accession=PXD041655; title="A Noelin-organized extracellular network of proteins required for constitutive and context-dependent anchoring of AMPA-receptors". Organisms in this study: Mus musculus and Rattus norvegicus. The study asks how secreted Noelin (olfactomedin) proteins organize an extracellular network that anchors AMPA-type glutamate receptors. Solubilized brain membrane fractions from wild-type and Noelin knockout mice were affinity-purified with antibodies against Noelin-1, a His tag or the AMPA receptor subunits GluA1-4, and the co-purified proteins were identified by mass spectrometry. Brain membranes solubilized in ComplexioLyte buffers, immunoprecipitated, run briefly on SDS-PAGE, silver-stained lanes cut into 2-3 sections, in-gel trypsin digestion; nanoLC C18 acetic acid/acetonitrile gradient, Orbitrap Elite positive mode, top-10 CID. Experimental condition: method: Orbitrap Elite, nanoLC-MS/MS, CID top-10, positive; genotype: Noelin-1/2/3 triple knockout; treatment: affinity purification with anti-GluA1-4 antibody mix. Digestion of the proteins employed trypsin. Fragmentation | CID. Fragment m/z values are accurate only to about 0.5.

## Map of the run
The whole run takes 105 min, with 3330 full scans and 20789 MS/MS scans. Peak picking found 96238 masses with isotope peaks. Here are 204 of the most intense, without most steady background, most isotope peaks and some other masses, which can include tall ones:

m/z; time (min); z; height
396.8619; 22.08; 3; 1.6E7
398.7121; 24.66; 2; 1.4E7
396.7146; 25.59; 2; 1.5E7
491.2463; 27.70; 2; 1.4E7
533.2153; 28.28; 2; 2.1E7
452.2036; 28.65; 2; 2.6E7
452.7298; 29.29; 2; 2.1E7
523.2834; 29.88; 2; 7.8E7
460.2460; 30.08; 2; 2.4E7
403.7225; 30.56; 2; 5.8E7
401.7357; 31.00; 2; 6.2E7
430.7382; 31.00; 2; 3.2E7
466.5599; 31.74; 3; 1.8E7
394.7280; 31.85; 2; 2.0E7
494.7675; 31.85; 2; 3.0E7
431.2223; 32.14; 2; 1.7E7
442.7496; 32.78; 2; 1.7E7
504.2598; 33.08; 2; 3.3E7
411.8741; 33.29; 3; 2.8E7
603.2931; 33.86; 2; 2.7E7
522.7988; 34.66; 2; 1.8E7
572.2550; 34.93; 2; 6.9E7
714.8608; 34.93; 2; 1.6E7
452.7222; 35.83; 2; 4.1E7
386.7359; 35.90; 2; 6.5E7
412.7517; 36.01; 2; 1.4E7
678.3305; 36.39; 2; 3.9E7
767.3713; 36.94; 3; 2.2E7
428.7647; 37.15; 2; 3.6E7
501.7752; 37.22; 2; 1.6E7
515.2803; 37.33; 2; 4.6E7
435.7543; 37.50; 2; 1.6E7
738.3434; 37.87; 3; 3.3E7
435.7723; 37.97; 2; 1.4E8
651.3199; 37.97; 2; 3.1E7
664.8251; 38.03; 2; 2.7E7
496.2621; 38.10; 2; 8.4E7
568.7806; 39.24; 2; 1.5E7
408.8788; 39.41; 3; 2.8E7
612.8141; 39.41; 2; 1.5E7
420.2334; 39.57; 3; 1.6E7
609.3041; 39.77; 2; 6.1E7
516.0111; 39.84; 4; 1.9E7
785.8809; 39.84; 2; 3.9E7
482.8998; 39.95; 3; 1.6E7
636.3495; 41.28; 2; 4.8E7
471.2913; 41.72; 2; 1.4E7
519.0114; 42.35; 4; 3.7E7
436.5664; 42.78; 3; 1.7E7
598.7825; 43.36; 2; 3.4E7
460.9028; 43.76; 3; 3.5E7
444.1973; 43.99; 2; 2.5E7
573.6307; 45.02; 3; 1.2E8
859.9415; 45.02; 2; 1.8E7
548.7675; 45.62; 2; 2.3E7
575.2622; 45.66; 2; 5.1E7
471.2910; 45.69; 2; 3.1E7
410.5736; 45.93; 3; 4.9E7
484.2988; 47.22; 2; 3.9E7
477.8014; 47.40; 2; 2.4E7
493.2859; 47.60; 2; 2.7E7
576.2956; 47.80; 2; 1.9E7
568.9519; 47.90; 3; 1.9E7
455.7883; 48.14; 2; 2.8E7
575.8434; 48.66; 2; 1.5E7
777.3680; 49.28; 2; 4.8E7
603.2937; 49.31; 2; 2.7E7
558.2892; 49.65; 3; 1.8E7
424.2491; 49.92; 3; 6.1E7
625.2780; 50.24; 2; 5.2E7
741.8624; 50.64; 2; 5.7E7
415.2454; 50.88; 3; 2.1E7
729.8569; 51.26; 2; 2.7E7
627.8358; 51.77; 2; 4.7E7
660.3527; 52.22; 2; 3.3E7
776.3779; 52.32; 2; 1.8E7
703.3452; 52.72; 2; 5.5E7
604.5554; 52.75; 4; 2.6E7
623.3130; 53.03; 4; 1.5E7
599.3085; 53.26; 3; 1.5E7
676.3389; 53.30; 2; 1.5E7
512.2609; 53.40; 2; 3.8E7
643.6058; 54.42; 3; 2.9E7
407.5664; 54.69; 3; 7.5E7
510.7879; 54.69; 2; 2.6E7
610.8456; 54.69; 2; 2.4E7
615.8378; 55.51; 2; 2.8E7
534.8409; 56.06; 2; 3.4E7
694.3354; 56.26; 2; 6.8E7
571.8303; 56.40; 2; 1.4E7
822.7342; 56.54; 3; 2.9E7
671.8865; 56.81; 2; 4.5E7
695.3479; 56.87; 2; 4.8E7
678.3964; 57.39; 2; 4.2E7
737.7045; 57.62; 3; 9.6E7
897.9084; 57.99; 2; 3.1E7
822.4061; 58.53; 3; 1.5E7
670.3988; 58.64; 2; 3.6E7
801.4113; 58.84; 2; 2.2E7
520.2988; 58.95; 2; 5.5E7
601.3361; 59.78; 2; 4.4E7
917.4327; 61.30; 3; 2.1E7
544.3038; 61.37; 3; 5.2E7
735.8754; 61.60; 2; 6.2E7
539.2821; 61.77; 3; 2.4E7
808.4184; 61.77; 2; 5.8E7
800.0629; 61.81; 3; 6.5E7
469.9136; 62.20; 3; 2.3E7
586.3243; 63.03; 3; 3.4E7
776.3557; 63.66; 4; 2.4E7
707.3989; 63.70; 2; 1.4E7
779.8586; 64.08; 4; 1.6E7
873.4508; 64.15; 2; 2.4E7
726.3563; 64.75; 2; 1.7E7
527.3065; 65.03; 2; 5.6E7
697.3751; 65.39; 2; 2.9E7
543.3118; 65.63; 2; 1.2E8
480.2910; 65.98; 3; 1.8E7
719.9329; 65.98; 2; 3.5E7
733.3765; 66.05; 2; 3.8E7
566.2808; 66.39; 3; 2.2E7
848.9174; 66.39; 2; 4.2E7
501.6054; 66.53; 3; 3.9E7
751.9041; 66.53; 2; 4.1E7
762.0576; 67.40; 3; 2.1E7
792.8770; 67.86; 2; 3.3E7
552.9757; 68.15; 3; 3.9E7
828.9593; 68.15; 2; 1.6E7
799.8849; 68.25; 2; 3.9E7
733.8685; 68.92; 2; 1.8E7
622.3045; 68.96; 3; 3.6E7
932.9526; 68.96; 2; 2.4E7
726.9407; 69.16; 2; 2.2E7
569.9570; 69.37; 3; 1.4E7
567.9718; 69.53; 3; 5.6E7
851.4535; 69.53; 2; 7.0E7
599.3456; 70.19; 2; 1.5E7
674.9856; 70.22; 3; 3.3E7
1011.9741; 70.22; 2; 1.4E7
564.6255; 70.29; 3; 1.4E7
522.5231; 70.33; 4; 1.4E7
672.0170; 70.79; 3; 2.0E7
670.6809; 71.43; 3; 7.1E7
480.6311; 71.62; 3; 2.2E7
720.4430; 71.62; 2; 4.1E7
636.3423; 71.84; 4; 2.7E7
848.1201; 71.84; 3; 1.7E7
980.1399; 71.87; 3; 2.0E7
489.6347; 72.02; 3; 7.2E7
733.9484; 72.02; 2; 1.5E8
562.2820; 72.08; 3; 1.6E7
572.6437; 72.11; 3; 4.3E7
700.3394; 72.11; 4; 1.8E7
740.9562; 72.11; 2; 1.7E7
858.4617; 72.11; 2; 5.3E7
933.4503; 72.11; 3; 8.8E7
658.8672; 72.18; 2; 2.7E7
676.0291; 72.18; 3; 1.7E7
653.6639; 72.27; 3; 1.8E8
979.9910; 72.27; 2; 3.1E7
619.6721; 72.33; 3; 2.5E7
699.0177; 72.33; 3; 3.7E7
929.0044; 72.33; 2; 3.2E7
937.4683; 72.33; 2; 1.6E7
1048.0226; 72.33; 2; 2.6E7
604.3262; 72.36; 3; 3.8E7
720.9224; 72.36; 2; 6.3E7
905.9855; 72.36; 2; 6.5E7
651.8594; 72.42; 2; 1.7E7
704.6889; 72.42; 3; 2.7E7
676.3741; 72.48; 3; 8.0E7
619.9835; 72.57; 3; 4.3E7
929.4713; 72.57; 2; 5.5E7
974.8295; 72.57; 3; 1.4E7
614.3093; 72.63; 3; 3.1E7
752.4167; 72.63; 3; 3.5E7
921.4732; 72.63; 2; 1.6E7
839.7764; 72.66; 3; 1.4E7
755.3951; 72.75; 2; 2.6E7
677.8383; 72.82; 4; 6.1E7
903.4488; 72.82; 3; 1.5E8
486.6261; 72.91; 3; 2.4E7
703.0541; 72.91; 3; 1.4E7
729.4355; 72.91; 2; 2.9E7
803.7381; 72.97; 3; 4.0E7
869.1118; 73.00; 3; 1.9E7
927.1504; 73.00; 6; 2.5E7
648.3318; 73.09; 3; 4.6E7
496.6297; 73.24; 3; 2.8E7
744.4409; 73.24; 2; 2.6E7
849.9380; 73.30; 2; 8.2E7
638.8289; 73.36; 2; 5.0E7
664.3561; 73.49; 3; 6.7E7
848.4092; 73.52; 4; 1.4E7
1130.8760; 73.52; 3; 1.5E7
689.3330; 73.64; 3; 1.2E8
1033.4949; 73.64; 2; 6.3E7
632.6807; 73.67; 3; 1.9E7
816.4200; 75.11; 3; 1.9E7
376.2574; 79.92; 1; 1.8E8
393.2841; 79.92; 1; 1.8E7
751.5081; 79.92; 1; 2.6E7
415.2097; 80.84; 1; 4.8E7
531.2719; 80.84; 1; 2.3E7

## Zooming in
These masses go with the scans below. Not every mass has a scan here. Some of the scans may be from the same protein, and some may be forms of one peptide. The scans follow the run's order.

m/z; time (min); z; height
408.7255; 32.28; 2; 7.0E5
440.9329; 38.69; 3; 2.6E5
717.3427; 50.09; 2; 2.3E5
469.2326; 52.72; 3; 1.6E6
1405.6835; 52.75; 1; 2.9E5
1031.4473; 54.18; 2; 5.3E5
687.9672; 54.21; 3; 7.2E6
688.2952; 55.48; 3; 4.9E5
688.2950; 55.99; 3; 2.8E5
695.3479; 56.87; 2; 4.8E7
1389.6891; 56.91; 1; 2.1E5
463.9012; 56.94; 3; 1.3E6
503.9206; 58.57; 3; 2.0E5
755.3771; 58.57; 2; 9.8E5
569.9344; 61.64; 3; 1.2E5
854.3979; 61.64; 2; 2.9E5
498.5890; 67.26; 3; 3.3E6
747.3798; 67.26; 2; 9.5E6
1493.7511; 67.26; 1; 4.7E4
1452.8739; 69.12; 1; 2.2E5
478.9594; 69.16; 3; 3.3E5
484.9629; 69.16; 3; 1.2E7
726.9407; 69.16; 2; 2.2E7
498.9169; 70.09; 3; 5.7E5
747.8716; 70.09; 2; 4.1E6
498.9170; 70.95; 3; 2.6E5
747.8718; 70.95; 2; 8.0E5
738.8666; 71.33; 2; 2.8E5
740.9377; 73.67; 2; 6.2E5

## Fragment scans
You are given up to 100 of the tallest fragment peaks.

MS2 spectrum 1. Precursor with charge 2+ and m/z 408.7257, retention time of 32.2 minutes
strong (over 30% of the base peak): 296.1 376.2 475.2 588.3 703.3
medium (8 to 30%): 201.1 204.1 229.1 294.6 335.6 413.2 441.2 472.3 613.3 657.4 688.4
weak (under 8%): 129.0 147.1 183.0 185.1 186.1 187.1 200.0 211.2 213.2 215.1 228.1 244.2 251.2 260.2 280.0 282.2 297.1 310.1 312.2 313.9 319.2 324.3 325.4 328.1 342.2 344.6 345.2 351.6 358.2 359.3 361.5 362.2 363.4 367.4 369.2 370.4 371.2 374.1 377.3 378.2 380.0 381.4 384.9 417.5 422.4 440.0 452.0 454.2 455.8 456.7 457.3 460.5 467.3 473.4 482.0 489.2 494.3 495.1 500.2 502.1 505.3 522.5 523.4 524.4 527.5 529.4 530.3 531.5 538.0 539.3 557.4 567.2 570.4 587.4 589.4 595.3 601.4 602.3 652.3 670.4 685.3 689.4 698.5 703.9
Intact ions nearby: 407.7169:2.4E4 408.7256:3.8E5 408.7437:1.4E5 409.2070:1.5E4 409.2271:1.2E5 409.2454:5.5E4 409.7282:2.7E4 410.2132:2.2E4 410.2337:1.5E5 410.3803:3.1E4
Top hit: LS(fo)IVGDGK
Confidence in the match: 90%
Close rivals: none close
Peak assignments:
129.0	y1-H2O
147.1	y1
187.1	y2-NH3
201.1	a2
204.1	y2
229.1	b2
294.6	y6++
319.2	y3
342.2	b3
376.2	y4
377.3	y4 isotope
413.2	a4
441.2	b4
475.2	y5
588.3	y6
589.4	y6 isotope
595.3	b6-H2O
613.3	b6
652.3	b7-H2O
670.4	b7
685.3	y7-H2O
703.3	y7

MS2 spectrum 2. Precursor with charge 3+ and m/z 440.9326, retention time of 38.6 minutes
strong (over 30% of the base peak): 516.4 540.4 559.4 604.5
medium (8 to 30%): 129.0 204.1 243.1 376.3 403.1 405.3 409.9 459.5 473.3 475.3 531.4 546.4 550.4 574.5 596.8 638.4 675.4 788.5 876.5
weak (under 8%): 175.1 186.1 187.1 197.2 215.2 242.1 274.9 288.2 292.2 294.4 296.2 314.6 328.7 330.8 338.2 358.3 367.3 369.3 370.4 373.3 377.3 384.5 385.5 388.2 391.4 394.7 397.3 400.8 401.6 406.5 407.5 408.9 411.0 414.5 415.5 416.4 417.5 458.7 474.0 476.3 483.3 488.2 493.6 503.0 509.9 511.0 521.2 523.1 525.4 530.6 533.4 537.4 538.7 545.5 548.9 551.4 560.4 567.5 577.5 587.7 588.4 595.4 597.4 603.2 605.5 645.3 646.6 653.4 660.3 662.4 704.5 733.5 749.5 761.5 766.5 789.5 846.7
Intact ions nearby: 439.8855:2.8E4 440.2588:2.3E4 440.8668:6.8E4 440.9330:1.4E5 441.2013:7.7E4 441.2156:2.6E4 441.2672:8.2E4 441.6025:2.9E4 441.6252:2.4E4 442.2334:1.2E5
Relative to scan 1, the neutral mass is about 504.34 Da heavier. The peaks in common include scan 1's y2, y4 and y5. Shifted by that mass: that scan's b2 to 733.5 (b6 here), b3 to 846.7 (b7 here).
Top hit: IKYKLSIVGDGK
Confidence in the match: 99%
Close rivals: none close
Peak assignments:
204.1	y2
376.3	y4
405.3	b3
406.5	b3 isotope
473.3	b8++
475.3	y5
476.3	y5 isotope
516.4	b4-NH3
531.4	y10-H2O++
533.4	b4
540.4	y10++
550.4	b10-H2O++
559.4	b10++
604.5	y11++
646.6	b5
675.4	y7
733.5	b6
788.5	y8
789.5	y8 isotope
846.7	b7

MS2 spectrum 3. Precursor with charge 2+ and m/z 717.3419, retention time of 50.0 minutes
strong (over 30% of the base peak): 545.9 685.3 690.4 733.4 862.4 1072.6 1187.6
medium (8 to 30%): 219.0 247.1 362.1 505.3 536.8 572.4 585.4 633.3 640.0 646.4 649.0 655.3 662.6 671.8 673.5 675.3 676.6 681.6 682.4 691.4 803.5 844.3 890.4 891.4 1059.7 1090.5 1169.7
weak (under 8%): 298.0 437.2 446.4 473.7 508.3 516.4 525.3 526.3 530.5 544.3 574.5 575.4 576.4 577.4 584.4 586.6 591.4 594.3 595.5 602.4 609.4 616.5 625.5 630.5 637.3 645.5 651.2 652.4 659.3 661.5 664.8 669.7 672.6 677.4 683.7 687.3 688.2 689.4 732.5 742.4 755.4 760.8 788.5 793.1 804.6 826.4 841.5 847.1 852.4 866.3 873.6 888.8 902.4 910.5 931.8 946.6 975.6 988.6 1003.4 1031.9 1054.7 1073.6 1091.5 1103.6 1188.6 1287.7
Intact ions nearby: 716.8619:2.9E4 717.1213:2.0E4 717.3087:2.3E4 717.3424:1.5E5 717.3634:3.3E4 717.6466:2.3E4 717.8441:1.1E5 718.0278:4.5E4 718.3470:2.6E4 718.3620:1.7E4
Top hit: M(ox)VS(fo)PIESAEDLAK
Confidence in the match: 90%
Close rivals: none close
Peak assignments:
219.0	a2
247.1	b2
362.1	b3
446.4	y4
536.8	y10++
544.3	a5
572.4	b5
575.4	y5
585.4	y11-H2O++
594.3	y11++
646.4	y6
733.4	y7
862.4	y8
975.6	y9
1072.6	y10
1073.6	y10 isotope
1103.6	b10
1187.6	y11

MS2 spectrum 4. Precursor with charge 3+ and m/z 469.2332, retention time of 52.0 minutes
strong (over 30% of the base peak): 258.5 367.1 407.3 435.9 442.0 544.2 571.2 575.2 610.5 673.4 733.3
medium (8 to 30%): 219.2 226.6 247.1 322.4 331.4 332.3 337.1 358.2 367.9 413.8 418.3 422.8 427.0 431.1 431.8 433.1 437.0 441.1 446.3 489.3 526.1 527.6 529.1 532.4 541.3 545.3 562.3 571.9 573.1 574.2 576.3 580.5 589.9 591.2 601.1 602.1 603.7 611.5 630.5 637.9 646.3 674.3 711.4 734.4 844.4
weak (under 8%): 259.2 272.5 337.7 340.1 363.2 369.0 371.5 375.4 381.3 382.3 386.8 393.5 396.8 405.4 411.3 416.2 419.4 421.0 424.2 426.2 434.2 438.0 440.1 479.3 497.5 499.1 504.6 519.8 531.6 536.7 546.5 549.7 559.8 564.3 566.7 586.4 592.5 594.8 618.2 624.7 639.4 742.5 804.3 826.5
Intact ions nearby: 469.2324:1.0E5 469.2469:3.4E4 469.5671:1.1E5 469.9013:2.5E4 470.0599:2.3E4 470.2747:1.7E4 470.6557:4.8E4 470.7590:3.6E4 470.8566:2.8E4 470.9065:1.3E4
Relative to scan 3, this peptide measures about 27.99 Da lighter. Recurring here: scan 3's b2, y4, y5, y6 and y7. Moved by the same mass, divided by the ion's charge: that scan's b5 to 544.2, y11++ to 580.5.
Top hit: M(ox)VSPIESAEDLAK
Confidence in the match: 99%
Close rivals: none close
Peak assignments:
219.2	a2
247.1	b2
337.1	b6++
367.1	y7++
407.3	b8-H2O++
431.1	b4
431.8	y8++
446.3	y4
526.1	b5-H2O
544.2	b5
545.3	b5 isotope
575.2	y5
576.3	y5 isotope
580.5	y11++
646.3	y6
673.4	b6
674.3	b6 isotope
733.3	y7
734.4	y7 isotope

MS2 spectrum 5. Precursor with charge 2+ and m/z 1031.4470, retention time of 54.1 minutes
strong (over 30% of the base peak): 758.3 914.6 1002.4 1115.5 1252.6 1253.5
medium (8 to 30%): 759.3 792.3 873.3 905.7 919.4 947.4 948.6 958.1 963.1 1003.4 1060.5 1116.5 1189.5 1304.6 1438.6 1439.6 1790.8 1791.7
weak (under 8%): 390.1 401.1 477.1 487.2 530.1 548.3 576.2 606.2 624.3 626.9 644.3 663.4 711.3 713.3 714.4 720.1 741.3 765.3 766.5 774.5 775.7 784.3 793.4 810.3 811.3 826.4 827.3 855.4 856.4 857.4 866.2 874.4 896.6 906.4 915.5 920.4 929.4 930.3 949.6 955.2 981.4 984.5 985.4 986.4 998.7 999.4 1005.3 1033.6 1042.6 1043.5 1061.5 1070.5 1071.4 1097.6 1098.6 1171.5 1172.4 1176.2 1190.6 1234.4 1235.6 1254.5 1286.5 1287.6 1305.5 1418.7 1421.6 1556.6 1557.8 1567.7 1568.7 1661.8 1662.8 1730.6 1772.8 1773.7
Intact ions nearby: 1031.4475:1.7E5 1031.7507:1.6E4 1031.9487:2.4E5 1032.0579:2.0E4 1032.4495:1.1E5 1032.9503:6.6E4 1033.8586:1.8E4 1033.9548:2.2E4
Top hit: FSPYEWHLEDNNEEPR
Confidence in the match: 99%
Close rivals: none close
Peak assignments:
401.1	y3
606.2	b5-H2O
624.3	b5
626.9	y10++
644.3	y5
741.3	y6-NH3
758.3	y6
759.3	y6 isotope
784.3	y12++
792.3	b6-H2O
793.4	b6-H2O isotope
810.3	b6
811.3	b6 isotope
855.4	y7-H2O
856.4	y7-NH3
873.3	y7
874.4	y7 isotope
905.7	y14-H2O++
914.6	y14++
919.4	a7
929.4	b7-H2O
947.4	b7
948.6	b7 isotope
958.1	y15++
984.5	y8-H2O
985.4	y8-NH3
986.4	y8-NH3 isotope
1002.4	y8
1003.4	y8 isotope
1042.6	b8-H2O
1043.5	b8-H2O isotope
1060.5	b8
1061.5	b8 isotope
1115.5	y9
1116.5	y9 isotope
1171.5	b9-H2O
1172.4	b9-H2O isotope
1189.5	b9
1190.6	b9 isotope
1252.6	y10
1253.5	y10 isotope
1286.5	b10-H2O
1287.6	b10-H2O isotope
1304.6	b10
1305.5	b10 isotope
1418.7	b11
1421.6	y11-NH3
1438.6	y11
1439.6	y11 isotope
1567.7	y12
1568.7	y12 isotope
1661.8	b13
1662.8	b13 isotope
1772.8	b14-H2O
1773.7	b14-NH3
1790.8	b14
1791.7	b14 isotope

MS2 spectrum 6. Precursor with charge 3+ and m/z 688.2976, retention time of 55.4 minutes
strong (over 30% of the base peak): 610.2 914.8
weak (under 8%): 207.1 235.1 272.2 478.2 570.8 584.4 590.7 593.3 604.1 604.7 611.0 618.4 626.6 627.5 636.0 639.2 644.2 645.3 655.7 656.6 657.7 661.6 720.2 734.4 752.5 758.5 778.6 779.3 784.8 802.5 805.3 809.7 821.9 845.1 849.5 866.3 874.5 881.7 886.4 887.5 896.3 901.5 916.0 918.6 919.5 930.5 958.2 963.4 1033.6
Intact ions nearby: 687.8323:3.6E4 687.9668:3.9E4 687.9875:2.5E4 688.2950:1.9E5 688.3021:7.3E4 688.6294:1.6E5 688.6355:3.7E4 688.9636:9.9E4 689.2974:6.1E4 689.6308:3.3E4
Top hit: FSPYEWHLEDNN(deam)EEPR
Confidence in the match: 45%
Close rivals: FSPYEWHLEDN(deam)NEEPR 45%
The fragments leave the site open.
Peak assignments (first sequence):
610.2	y14+++
639.2	y15+++
720.2	y11++
784.8	y12++
866.3	y13++
914.8	y14++

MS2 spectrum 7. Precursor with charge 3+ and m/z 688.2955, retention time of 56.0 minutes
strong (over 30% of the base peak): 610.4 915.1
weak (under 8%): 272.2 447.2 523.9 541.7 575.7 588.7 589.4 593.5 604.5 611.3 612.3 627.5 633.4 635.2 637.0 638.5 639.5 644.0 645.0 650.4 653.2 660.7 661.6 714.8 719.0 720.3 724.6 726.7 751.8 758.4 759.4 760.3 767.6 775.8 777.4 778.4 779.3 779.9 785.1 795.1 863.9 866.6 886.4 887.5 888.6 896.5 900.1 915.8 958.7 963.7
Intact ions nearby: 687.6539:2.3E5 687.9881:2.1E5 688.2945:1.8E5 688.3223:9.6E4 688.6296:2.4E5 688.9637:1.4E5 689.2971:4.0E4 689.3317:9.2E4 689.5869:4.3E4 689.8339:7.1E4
Top hit: FSPYEWHLEDNN(deam)EEPR
Confidence in the match: 50%
Close rivals: FSPYEWHLEDN(deam)NEEPR 40%
The fragments leave the site open.
Peak assignments (first sequence):
610.4	y14+++
639.5	y15+++
720.3	y11++
758.4	b12-H2O++
759.4	y6
760.3	y6 isotope
785.1	y12++
866.6	y13++
887.5	b14-H2O++
915.1	y14++

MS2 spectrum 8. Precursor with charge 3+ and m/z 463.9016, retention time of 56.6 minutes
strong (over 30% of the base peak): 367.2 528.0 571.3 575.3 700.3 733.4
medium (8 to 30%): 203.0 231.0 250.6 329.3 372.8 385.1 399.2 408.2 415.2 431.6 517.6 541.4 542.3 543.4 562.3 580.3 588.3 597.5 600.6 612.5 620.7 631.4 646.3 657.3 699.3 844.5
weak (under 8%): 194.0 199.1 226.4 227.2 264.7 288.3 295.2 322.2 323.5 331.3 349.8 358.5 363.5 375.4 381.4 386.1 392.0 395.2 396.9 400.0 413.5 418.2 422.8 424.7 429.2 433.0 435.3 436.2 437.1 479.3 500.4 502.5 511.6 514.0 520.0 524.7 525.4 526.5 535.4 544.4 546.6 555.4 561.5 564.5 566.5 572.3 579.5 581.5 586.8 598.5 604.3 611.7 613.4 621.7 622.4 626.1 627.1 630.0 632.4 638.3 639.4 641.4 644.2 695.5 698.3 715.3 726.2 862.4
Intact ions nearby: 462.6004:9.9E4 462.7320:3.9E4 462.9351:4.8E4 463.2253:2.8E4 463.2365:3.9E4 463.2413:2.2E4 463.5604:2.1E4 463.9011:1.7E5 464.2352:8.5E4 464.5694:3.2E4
Against scan 4, this peptide measures about 15.99 Da lighter. Shared peaks include scan 4's y5, y6, y7, y7++, y8++ and y11++. Shifted by that mass, divided by the ion's charge: scan 4's b2 to 231.0, b4 to 415.2, b6 to 657.3, b6++ to 329.3.
Top hit: MVSPIESAEDLAK
Confidence in the match: 99%
Close rivals: none close
Peak assignments:
203.0	a2
231.0	b2
329.3	b6++
331.3	y3
367.2	y7++
372.8	b7++
399.2	b8-H2O++
408.2	b8++
415.2	b4
431.6	y8++
528.0	y10-H2O++ or b5
571.3	y11-H2O++
575.3	y5
580.3	y11++
646.3	y6
657.3	b6
733.4	y7
862.4	y8

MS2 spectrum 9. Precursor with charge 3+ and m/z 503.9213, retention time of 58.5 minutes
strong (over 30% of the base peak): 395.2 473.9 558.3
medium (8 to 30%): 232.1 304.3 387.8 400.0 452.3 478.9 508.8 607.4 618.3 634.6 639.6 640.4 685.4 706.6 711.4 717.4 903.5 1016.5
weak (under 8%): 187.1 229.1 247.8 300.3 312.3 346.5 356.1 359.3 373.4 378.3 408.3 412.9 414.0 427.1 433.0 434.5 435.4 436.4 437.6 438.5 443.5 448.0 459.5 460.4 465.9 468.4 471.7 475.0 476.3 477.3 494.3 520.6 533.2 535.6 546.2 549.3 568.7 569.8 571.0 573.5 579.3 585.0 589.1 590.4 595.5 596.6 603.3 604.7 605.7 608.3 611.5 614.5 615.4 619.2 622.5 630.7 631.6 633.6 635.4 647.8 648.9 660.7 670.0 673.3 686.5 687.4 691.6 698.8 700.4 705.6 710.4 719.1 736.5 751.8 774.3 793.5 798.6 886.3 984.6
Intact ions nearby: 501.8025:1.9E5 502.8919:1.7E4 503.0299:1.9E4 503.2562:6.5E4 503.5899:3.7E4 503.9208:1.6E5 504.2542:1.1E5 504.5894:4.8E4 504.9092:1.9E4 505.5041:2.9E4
Top hit: IWNGM(ox)VGELVYGR
Confidence in the match: 99%
Close rivals: none close
Peak assignments:
232.1	y2
300.3	b2
304.3	y5++
387.8	b7++
395.2	y3
452.3	b8++
494.3	y4
508.8	b9++
558.3	b10++
607.4	y5
608.3	y5 isotope
618.3	b5
619.2	b5 isotope
717.4	b6
736.5	y6
774.3	b7
793.5	y7
903.5	b8
1016.5	b9

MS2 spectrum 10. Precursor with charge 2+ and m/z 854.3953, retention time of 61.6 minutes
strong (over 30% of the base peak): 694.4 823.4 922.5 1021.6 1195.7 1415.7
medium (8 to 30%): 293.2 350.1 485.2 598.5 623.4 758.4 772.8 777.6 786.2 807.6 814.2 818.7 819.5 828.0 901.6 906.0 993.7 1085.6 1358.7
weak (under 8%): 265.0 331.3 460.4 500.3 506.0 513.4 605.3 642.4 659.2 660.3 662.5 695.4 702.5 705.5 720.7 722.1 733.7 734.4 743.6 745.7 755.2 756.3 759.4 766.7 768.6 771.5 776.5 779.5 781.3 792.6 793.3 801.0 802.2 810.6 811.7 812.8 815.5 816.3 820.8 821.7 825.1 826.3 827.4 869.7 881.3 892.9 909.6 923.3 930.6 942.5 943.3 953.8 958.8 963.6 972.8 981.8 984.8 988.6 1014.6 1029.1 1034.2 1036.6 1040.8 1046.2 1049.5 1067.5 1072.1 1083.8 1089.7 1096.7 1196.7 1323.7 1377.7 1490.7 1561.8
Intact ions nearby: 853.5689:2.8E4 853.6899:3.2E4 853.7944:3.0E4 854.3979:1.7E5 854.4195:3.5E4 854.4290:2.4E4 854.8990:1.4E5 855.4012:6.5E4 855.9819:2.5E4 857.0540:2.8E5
Top hit: YEGYC(pam)VDLAYEIAK
Confidence in the match: 90%
Close rivals: none close
Peak assignments:
293.2	b2
331.3	y3
350.1	b3
460.4	y4
485.2	a4
513.4	b4
598.5	y10++
605.3	y5-H2O
623.4	y5
659.2	a5
694.4	y6
695.4	y6 isotope
758.4	a6
772.8	y13++
786.2	b6
807.6	y7
922.5	y8
923.3	y8 isotope
1014.6	b8
1021.6	y9
1067.5	b9-H2O
1085.6	b9
1195.7	y10
1196.7	y10 isotope
1358.7	y11
1377.7	b11
1415.7	y12
1490.7	b12
1561.8	b13

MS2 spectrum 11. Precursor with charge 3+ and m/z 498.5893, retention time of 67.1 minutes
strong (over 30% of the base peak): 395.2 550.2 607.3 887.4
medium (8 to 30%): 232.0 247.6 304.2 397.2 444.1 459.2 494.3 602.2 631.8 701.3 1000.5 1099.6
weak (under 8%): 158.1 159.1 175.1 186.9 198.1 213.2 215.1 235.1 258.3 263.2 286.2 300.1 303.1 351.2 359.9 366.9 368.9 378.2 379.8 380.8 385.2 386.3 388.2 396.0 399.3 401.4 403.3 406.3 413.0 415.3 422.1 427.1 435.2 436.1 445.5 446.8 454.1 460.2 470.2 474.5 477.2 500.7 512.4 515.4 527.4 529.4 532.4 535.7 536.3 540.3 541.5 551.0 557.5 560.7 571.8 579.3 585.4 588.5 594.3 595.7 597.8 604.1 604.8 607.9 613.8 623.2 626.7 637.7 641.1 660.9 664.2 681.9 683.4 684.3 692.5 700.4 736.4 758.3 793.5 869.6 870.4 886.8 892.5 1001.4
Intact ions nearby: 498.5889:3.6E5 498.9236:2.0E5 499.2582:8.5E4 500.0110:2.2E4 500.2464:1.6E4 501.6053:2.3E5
Compared with scan 9, this peptide measures about 16.00 Da lighter. Shared peaks include scan 9's b2, y2, y3, y4, y5, y5++, y6 and y7. Moved by the same mass, divided by the ion's charge: scan 9's b5 to 602.2, b6 to 701.3, b7 to 758.3, b8 to 887.4, b8++ to 444.1.
Top hit: IWNGMVGELVYGR
Confidence in the match: 99%
Close rivals: none close
Peak assignments:
159.1	immonium W
175.1	y1
215.1	y2-NH3
232.0	y2
247.6	y4++
300.1	b2
304.2	y5++
351.2	b6++
378.2	y3-NH3
395.2	y3
396.0	y3 isotope
397.2	y7++
444.1	b8++
446.8	y8++
454.1	b4-NH3
477.2	y4-NH3
494.3	y4
512.4	y9++
550.2	b10++
597.8	y11++
602.2	b5
607.3	y5
631.8	b11++
701.3	b6
736.4	y6
758.3	b7
793.5	y7
887.4	b8
892.5	y8
1000.5	b9
1001.4	b9 isotope
1099.6	b10

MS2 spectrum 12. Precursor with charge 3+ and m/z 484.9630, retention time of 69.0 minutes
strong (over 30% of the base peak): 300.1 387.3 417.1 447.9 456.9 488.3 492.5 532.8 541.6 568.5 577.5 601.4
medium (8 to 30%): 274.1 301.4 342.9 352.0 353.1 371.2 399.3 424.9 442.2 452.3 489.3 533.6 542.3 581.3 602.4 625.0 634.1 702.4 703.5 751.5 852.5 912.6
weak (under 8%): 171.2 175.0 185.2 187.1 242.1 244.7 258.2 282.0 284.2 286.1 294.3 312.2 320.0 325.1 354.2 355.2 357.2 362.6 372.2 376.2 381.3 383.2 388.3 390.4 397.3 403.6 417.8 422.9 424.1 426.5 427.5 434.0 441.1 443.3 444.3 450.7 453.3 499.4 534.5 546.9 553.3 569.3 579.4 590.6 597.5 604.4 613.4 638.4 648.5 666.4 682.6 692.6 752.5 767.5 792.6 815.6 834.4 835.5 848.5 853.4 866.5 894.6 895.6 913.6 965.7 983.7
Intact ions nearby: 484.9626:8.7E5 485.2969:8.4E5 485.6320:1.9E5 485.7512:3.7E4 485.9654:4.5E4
Top hit: ADIAVAPLTITLVR
Confidence in the match: 99%
Close rivals: none close
Peak assignments:
175.0	y1
187.1	b2
274.1	y2
300.1	b3
301.4	y5++
352.0	y6++
353.1	b4-H2O
354.2	b4-H2O isotope
371.2	b4
372.2	b4 isotope
387.3	y3
388.3	y3 isotope
399.3	y7-H2O++
442.2	a5
447.9	y8-H2O++
452.3	b5-H2O
453.3	b5-H2O isotope
456.9	y8++
488.3	y4
489.3	y4 isotope
492.5	y9++
541.6	y10++
568.5	y11-H2O++
577.5	y11++
581.3	b12-H2O++
601.4	y5
602.4	y5 isotope
625.0	y12-H2O++
634.1	y12++
638.4	b7
702.4	y6
703.5	y6 isotope
751.5	b8
752.5	b8 isotope
815.6	y7
852.5	b9
853.4	b9 isotope
912.6	y8
913.6	y8 isotope

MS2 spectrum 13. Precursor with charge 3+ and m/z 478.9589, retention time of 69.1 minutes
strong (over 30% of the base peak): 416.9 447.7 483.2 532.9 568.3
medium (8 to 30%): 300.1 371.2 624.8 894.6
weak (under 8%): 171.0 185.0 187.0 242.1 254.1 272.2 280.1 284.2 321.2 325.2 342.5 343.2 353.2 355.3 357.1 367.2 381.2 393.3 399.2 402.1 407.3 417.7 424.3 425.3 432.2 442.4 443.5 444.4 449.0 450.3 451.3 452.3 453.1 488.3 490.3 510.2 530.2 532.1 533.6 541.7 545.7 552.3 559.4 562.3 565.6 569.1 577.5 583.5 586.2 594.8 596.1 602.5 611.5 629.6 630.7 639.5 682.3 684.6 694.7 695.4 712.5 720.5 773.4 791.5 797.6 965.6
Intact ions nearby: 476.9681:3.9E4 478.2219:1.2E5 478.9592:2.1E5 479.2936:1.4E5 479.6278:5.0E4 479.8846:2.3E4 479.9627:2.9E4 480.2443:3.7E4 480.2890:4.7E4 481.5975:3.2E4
Compared with scan 12, this peptide measures about 18.01 Da lighter. Shared peaks include that scan's b2, b3, b4 and y4. Shifted by that mass, divided by the ion's charge: scan 12's y7 to 797.6, y8 to 894.6, y8++ to 447.7, y9++ to 483.2, y10++ to 532.9.
Top hit: ADIAVAPLT(-h2o)ITLVR
Confidence in the match: 85%
Close rivals: none close
Peak assignments:
187.0	b2
272.2	a3
300.1	b3
353.2	b4-H2O
371.2	b4
399.2	y7++
447.7	y8++
452.3	b5-H2O
483.2	y9++
488.3	y4
532.9	y10++
568.3	y11++
624.8	y12++
682.3	y13++
797.6	y7
894.6	y8
965.6	y9

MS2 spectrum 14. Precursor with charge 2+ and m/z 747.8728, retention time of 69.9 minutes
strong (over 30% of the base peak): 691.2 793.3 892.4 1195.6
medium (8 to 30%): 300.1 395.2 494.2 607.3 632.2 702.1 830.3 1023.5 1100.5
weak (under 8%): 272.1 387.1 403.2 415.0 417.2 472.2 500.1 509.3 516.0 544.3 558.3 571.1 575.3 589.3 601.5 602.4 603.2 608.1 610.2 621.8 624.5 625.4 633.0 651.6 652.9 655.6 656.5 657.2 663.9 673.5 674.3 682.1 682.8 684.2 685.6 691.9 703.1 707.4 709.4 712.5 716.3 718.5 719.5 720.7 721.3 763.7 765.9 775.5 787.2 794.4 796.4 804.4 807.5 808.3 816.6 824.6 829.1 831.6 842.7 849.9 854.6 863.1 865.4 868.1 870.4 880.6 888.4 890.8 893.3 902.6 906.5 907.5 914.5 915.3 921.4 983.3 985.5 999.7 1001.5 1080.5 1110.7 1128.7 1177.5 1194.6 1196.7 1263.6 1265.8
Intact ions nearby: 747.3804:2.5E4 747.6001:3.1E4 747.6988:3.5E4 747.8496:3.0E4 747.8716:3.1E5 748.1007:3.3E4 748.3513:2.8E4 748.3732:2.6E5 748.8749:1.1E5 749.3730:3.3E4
Against scan 11, this peptide measures about 0.98 Da heavier. The peaks in common include scan 11's b2, y3, y4, y5, y7 and y8.
Top hit: IWN(deam)GMVGELVYGR
Confidence in the match: 99%
Close rivals: none close
Peak assignments:
272.1	a2
300.1	b2
387.1	a3
395.2	y3
472.2	b4
494.2	y4
575.3	a5
603.2	b5
607.3	y5
608.1	y5 isotope
684.2	b6-H2O
691.2	y12++
793.3	y7
794.4	y7 isotope
870.4	b8-H2O
888.4	b8
892.4	y8
893.3	y8 isotope
1001.5	b9
1023.5	y9
1080.5	y10
1100.5	b10
1177.5	y11-H2O
1195.6	y11
1196.7	y11 isotope
1263.6	b11

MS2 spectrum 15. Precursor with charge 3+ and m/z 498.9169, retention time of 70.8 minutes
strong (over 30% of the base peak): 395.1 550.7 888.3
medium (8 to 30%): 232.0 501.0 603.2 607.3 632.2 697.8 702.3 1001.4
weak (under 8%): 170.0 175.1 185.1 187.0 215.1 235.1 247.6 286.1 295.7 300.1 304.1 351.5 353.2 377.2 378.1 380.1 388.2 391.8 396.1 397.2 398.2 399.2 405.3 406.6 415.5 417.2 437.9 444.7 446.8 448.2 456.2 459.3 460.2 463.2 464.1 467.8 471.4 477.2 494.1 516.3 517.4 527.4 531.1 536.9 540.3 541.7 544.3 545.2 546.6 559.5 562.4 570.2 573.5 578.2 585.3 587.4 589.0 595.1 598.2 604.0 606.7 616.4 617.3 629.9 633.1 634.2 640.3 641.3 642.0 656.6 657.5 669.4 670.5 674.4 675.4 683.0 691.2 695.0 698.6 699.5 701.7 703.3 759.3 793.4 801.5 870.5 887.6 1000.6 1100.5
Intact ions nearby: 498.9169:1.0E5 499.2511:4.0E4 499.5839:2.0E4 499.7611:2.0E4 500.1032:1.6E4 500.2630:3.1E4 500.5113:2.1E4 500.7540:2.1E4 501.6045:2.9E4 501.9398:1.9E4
Same neutral mass as scan 14, at another charge. Recurring here: that scan's b5, b8, b9, b10, y3, y4, y5 and y7.
Top hit: IWN(deam)GMVGELVYGR
Confidence in the match: 95%
Close rivals: none close
Peak assignments:
175.1	y1
232.0	y2
300.1	b2
395.1	y3
396.1	y3 isotope
494.1	y4
501.0	b9++
550.7	b10++
603.2	b5
604.0	b5 isotope
607.3	y5
632.2	b11++
702.3	b6
703.3	b6 isotope
759.3	b7
793.4	y7
888.3	b8
1001.4	b9
1100.5	b10

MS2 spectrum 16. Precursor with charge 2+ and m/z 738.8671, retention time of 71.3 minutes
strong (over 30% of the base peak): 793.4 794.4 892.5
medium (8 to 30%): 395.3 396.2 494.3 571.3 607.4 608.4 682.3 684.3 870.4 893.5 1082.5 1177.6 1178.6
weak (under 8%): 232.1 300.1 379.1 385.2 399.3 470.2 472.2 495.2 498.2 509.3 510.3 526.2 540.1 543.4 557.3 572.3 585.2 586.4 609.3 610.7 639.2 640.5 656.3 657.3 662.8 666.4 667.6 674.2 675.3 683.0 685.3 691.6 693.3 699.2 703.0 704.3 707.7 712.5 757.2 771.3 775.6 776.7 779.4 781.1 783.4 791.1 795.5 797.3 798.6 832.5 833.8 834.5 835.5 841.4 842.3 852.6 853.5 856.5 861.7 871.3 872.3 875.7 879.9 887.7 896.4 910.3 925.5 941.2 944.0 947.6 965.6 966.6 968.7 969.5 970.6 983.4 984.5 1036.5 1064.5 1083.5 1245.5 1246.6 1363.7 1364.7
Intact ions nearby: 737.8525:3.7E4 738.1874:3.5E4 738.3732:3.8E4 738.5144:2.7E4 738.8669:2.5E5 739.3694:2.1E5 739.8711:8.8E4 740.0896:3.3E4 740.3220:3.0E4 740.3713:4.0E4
Against scan 11, the neutral mass is about 17.03 Da lighter. Recurring here: that scan's b2, y2, y3, y4, y5, y7 and y8. Shifted by that mass: that scan's b5 to 585.2, b6 to 684.3, b8 to 870.4, b10 to 1082.5.
Top hit: IWN(-nh3)GMVGELVYGR
Confidence in the match: 75%
Close rivals: none close
Peak assignments:
232.1	y2
300.1	b2
395.3	y3
494.3	y4
495.2	y4 isotope
557.3	a5
585.2	b5
586.4	b5 isotope
607.4	y5
608.4	y5 isotope
656.3	a6
666.4	b6-H2O
682.3	y12++
684.3	b6
685.3	b6 isotope
793.4	y7
794.4	y7 isotope
870.4	b8
871.3	b8 isotope
892.5	y8
893.5	y8 isotope
1064.5	b10-H2O
1082.5	b10
1083.5	b10 isotope
1177.6	y11
1178.6	y11 isotope
1363.7	y12
1364.7	y12 isotope

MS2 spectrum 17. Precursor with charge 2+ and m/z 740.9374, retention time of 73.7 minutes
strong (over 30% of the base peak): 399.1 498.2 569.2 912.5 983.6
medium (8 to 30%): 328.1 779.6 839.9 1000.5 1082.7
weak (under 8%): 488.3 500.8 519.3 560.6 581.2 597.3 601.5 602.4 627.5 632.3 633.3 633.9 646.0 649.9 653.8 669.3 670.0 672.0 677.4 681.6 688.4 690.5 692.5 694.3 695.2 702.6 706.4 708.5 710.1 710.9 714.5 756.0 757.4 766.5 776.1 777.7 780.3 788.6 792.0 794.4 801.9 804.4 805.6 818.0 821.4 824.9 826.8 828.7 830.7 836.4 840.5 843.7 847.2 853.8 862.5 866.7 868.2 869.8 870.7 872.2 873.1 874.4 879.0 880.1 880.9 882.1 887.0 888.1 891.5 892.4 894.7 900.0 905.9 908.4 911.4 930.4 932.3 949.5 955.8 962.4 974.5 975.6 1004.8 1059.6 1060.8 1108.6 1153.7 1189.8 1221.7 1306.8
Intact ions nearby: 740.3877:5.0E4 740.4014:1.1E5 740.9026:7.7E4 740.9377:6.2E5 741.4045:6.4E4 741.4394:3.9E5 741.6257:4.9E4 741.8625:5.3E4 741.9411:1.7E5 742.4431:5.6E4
Against scan 12, the neutral mass is about 27.99 Da heavier. Recurring here: that scan's y4, y5 and y8. Shifted by that mass: that scan's b3 to 328.1, b4 to 399.1.
Top hit: (fo)-ADIAVAPLTITLVR
Confidence in the match: 90%
Close rivals: none close
Peak assignments:
328.1	b3
399.1	b4
488.3	y4
498.2	b5
569.2	b6
601.5	y5
862.5	b9-H2O
912.5	y8
983.6	y9
1082.7	y10
1153.7	y11
1306.8	b13

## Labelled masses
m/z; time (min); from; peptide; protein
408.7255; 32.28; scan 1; LS(fo)IVGDGK; Gria3
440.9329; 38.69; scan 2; IKYKLSIVGDGK; Gria3
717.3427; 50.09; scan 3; M(ox)VS(fo)PIESAEDLAK; Gria3 (or a close relative)
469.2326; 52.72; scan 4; M(ox)VSPIESAEDLAK; Gria3 (or a close relative)
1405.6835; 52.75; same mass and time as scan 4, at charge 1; M(ox)VSPIESAEDLAK; Gria3 (or a close relative)
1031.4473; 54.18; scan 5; FSPYEWHLEDNNEEPR; Gria3
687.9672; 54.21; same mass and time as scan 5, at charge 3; FSPYEWHLEDNNEEPR; Gria3
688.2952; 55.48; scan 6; FSPYEWHLEDNN(deam)EEPR (site uncertain); Gria3
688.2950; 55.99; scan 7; FSPYEWHLEDNN(deam)EEPR (site uncertain); Gria3
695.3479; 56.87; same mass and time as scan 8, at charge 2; MVSPIESAEDLAK; Gria3 (or a close relative)
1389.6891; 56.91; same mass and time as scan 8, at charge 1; MVSPIESAEDLAK; Gria3 (or a close relative)
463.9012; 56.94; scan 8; MVSPIESAEDLAK; Gria3 (or a close relative)
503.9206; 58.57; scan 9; IWNGM(ox)VGELVYGR; Gria3
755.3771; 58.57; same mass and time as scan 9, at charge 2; IWNGM(ox)VGELVYGR; Gria3
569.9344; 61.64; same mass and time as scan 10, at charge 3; YEGYC(pam)VDLAYEIAK; Gria3
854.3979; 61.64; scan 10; YEGYC(pam)VDLAYEIAK; Gria3
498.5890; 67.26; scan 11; IWNGMVGELVYGR; Gria3
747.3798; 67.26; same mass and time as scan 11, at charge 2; IWNGMVGELVYGR; Gria3
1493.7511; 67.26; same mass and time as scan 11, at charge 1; IWNGMVGELVYGR; Gria3
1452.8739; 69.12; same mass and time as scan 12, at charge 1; ADIAVAPLTITLVR; Gria3
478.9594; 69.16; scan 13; ADIAVAPLT(-h2o)ITLVR; Gria3
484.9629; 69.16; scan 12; ADIAVAPLTITLVR; Gria3
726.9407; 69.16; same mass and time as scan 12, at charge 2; ADIAVAPLTITLVR; Gria3
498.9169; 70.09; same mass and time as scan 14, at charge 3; IWN(deam)GMVGELVYGR; Gria3
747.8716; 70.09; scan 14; IWN(deam)GMVGELVYGR; Gria3
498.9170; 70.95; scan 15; IWN(deam)GMVGELVYGR; Gria3
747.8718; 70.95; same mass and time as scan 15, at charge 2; IWN(deam)GMVGELVYGR; Gria3
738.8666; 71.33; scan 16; IWN(-nh3)GMVGELVYGR (uncertain); Gria3, if the peptide is right
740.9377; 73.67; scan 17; (fo)-ADIAVAPLTITLVR; Gria3

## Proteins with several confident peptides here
- Scans 1, 2, 3, 4, 5, 6, 7, 8, 9, 10, 11, 12, 13, 14, 15 and 17: 7 peptides of Glutamate receptor 3 (Gria3, Q9Z2W9). These scans cover residues 445-458, 462-473, 483-509, 570-585 and 655-667 of its 888 residues. 1 of the peptides could also come from a close relative. Scan 16 may belong here too.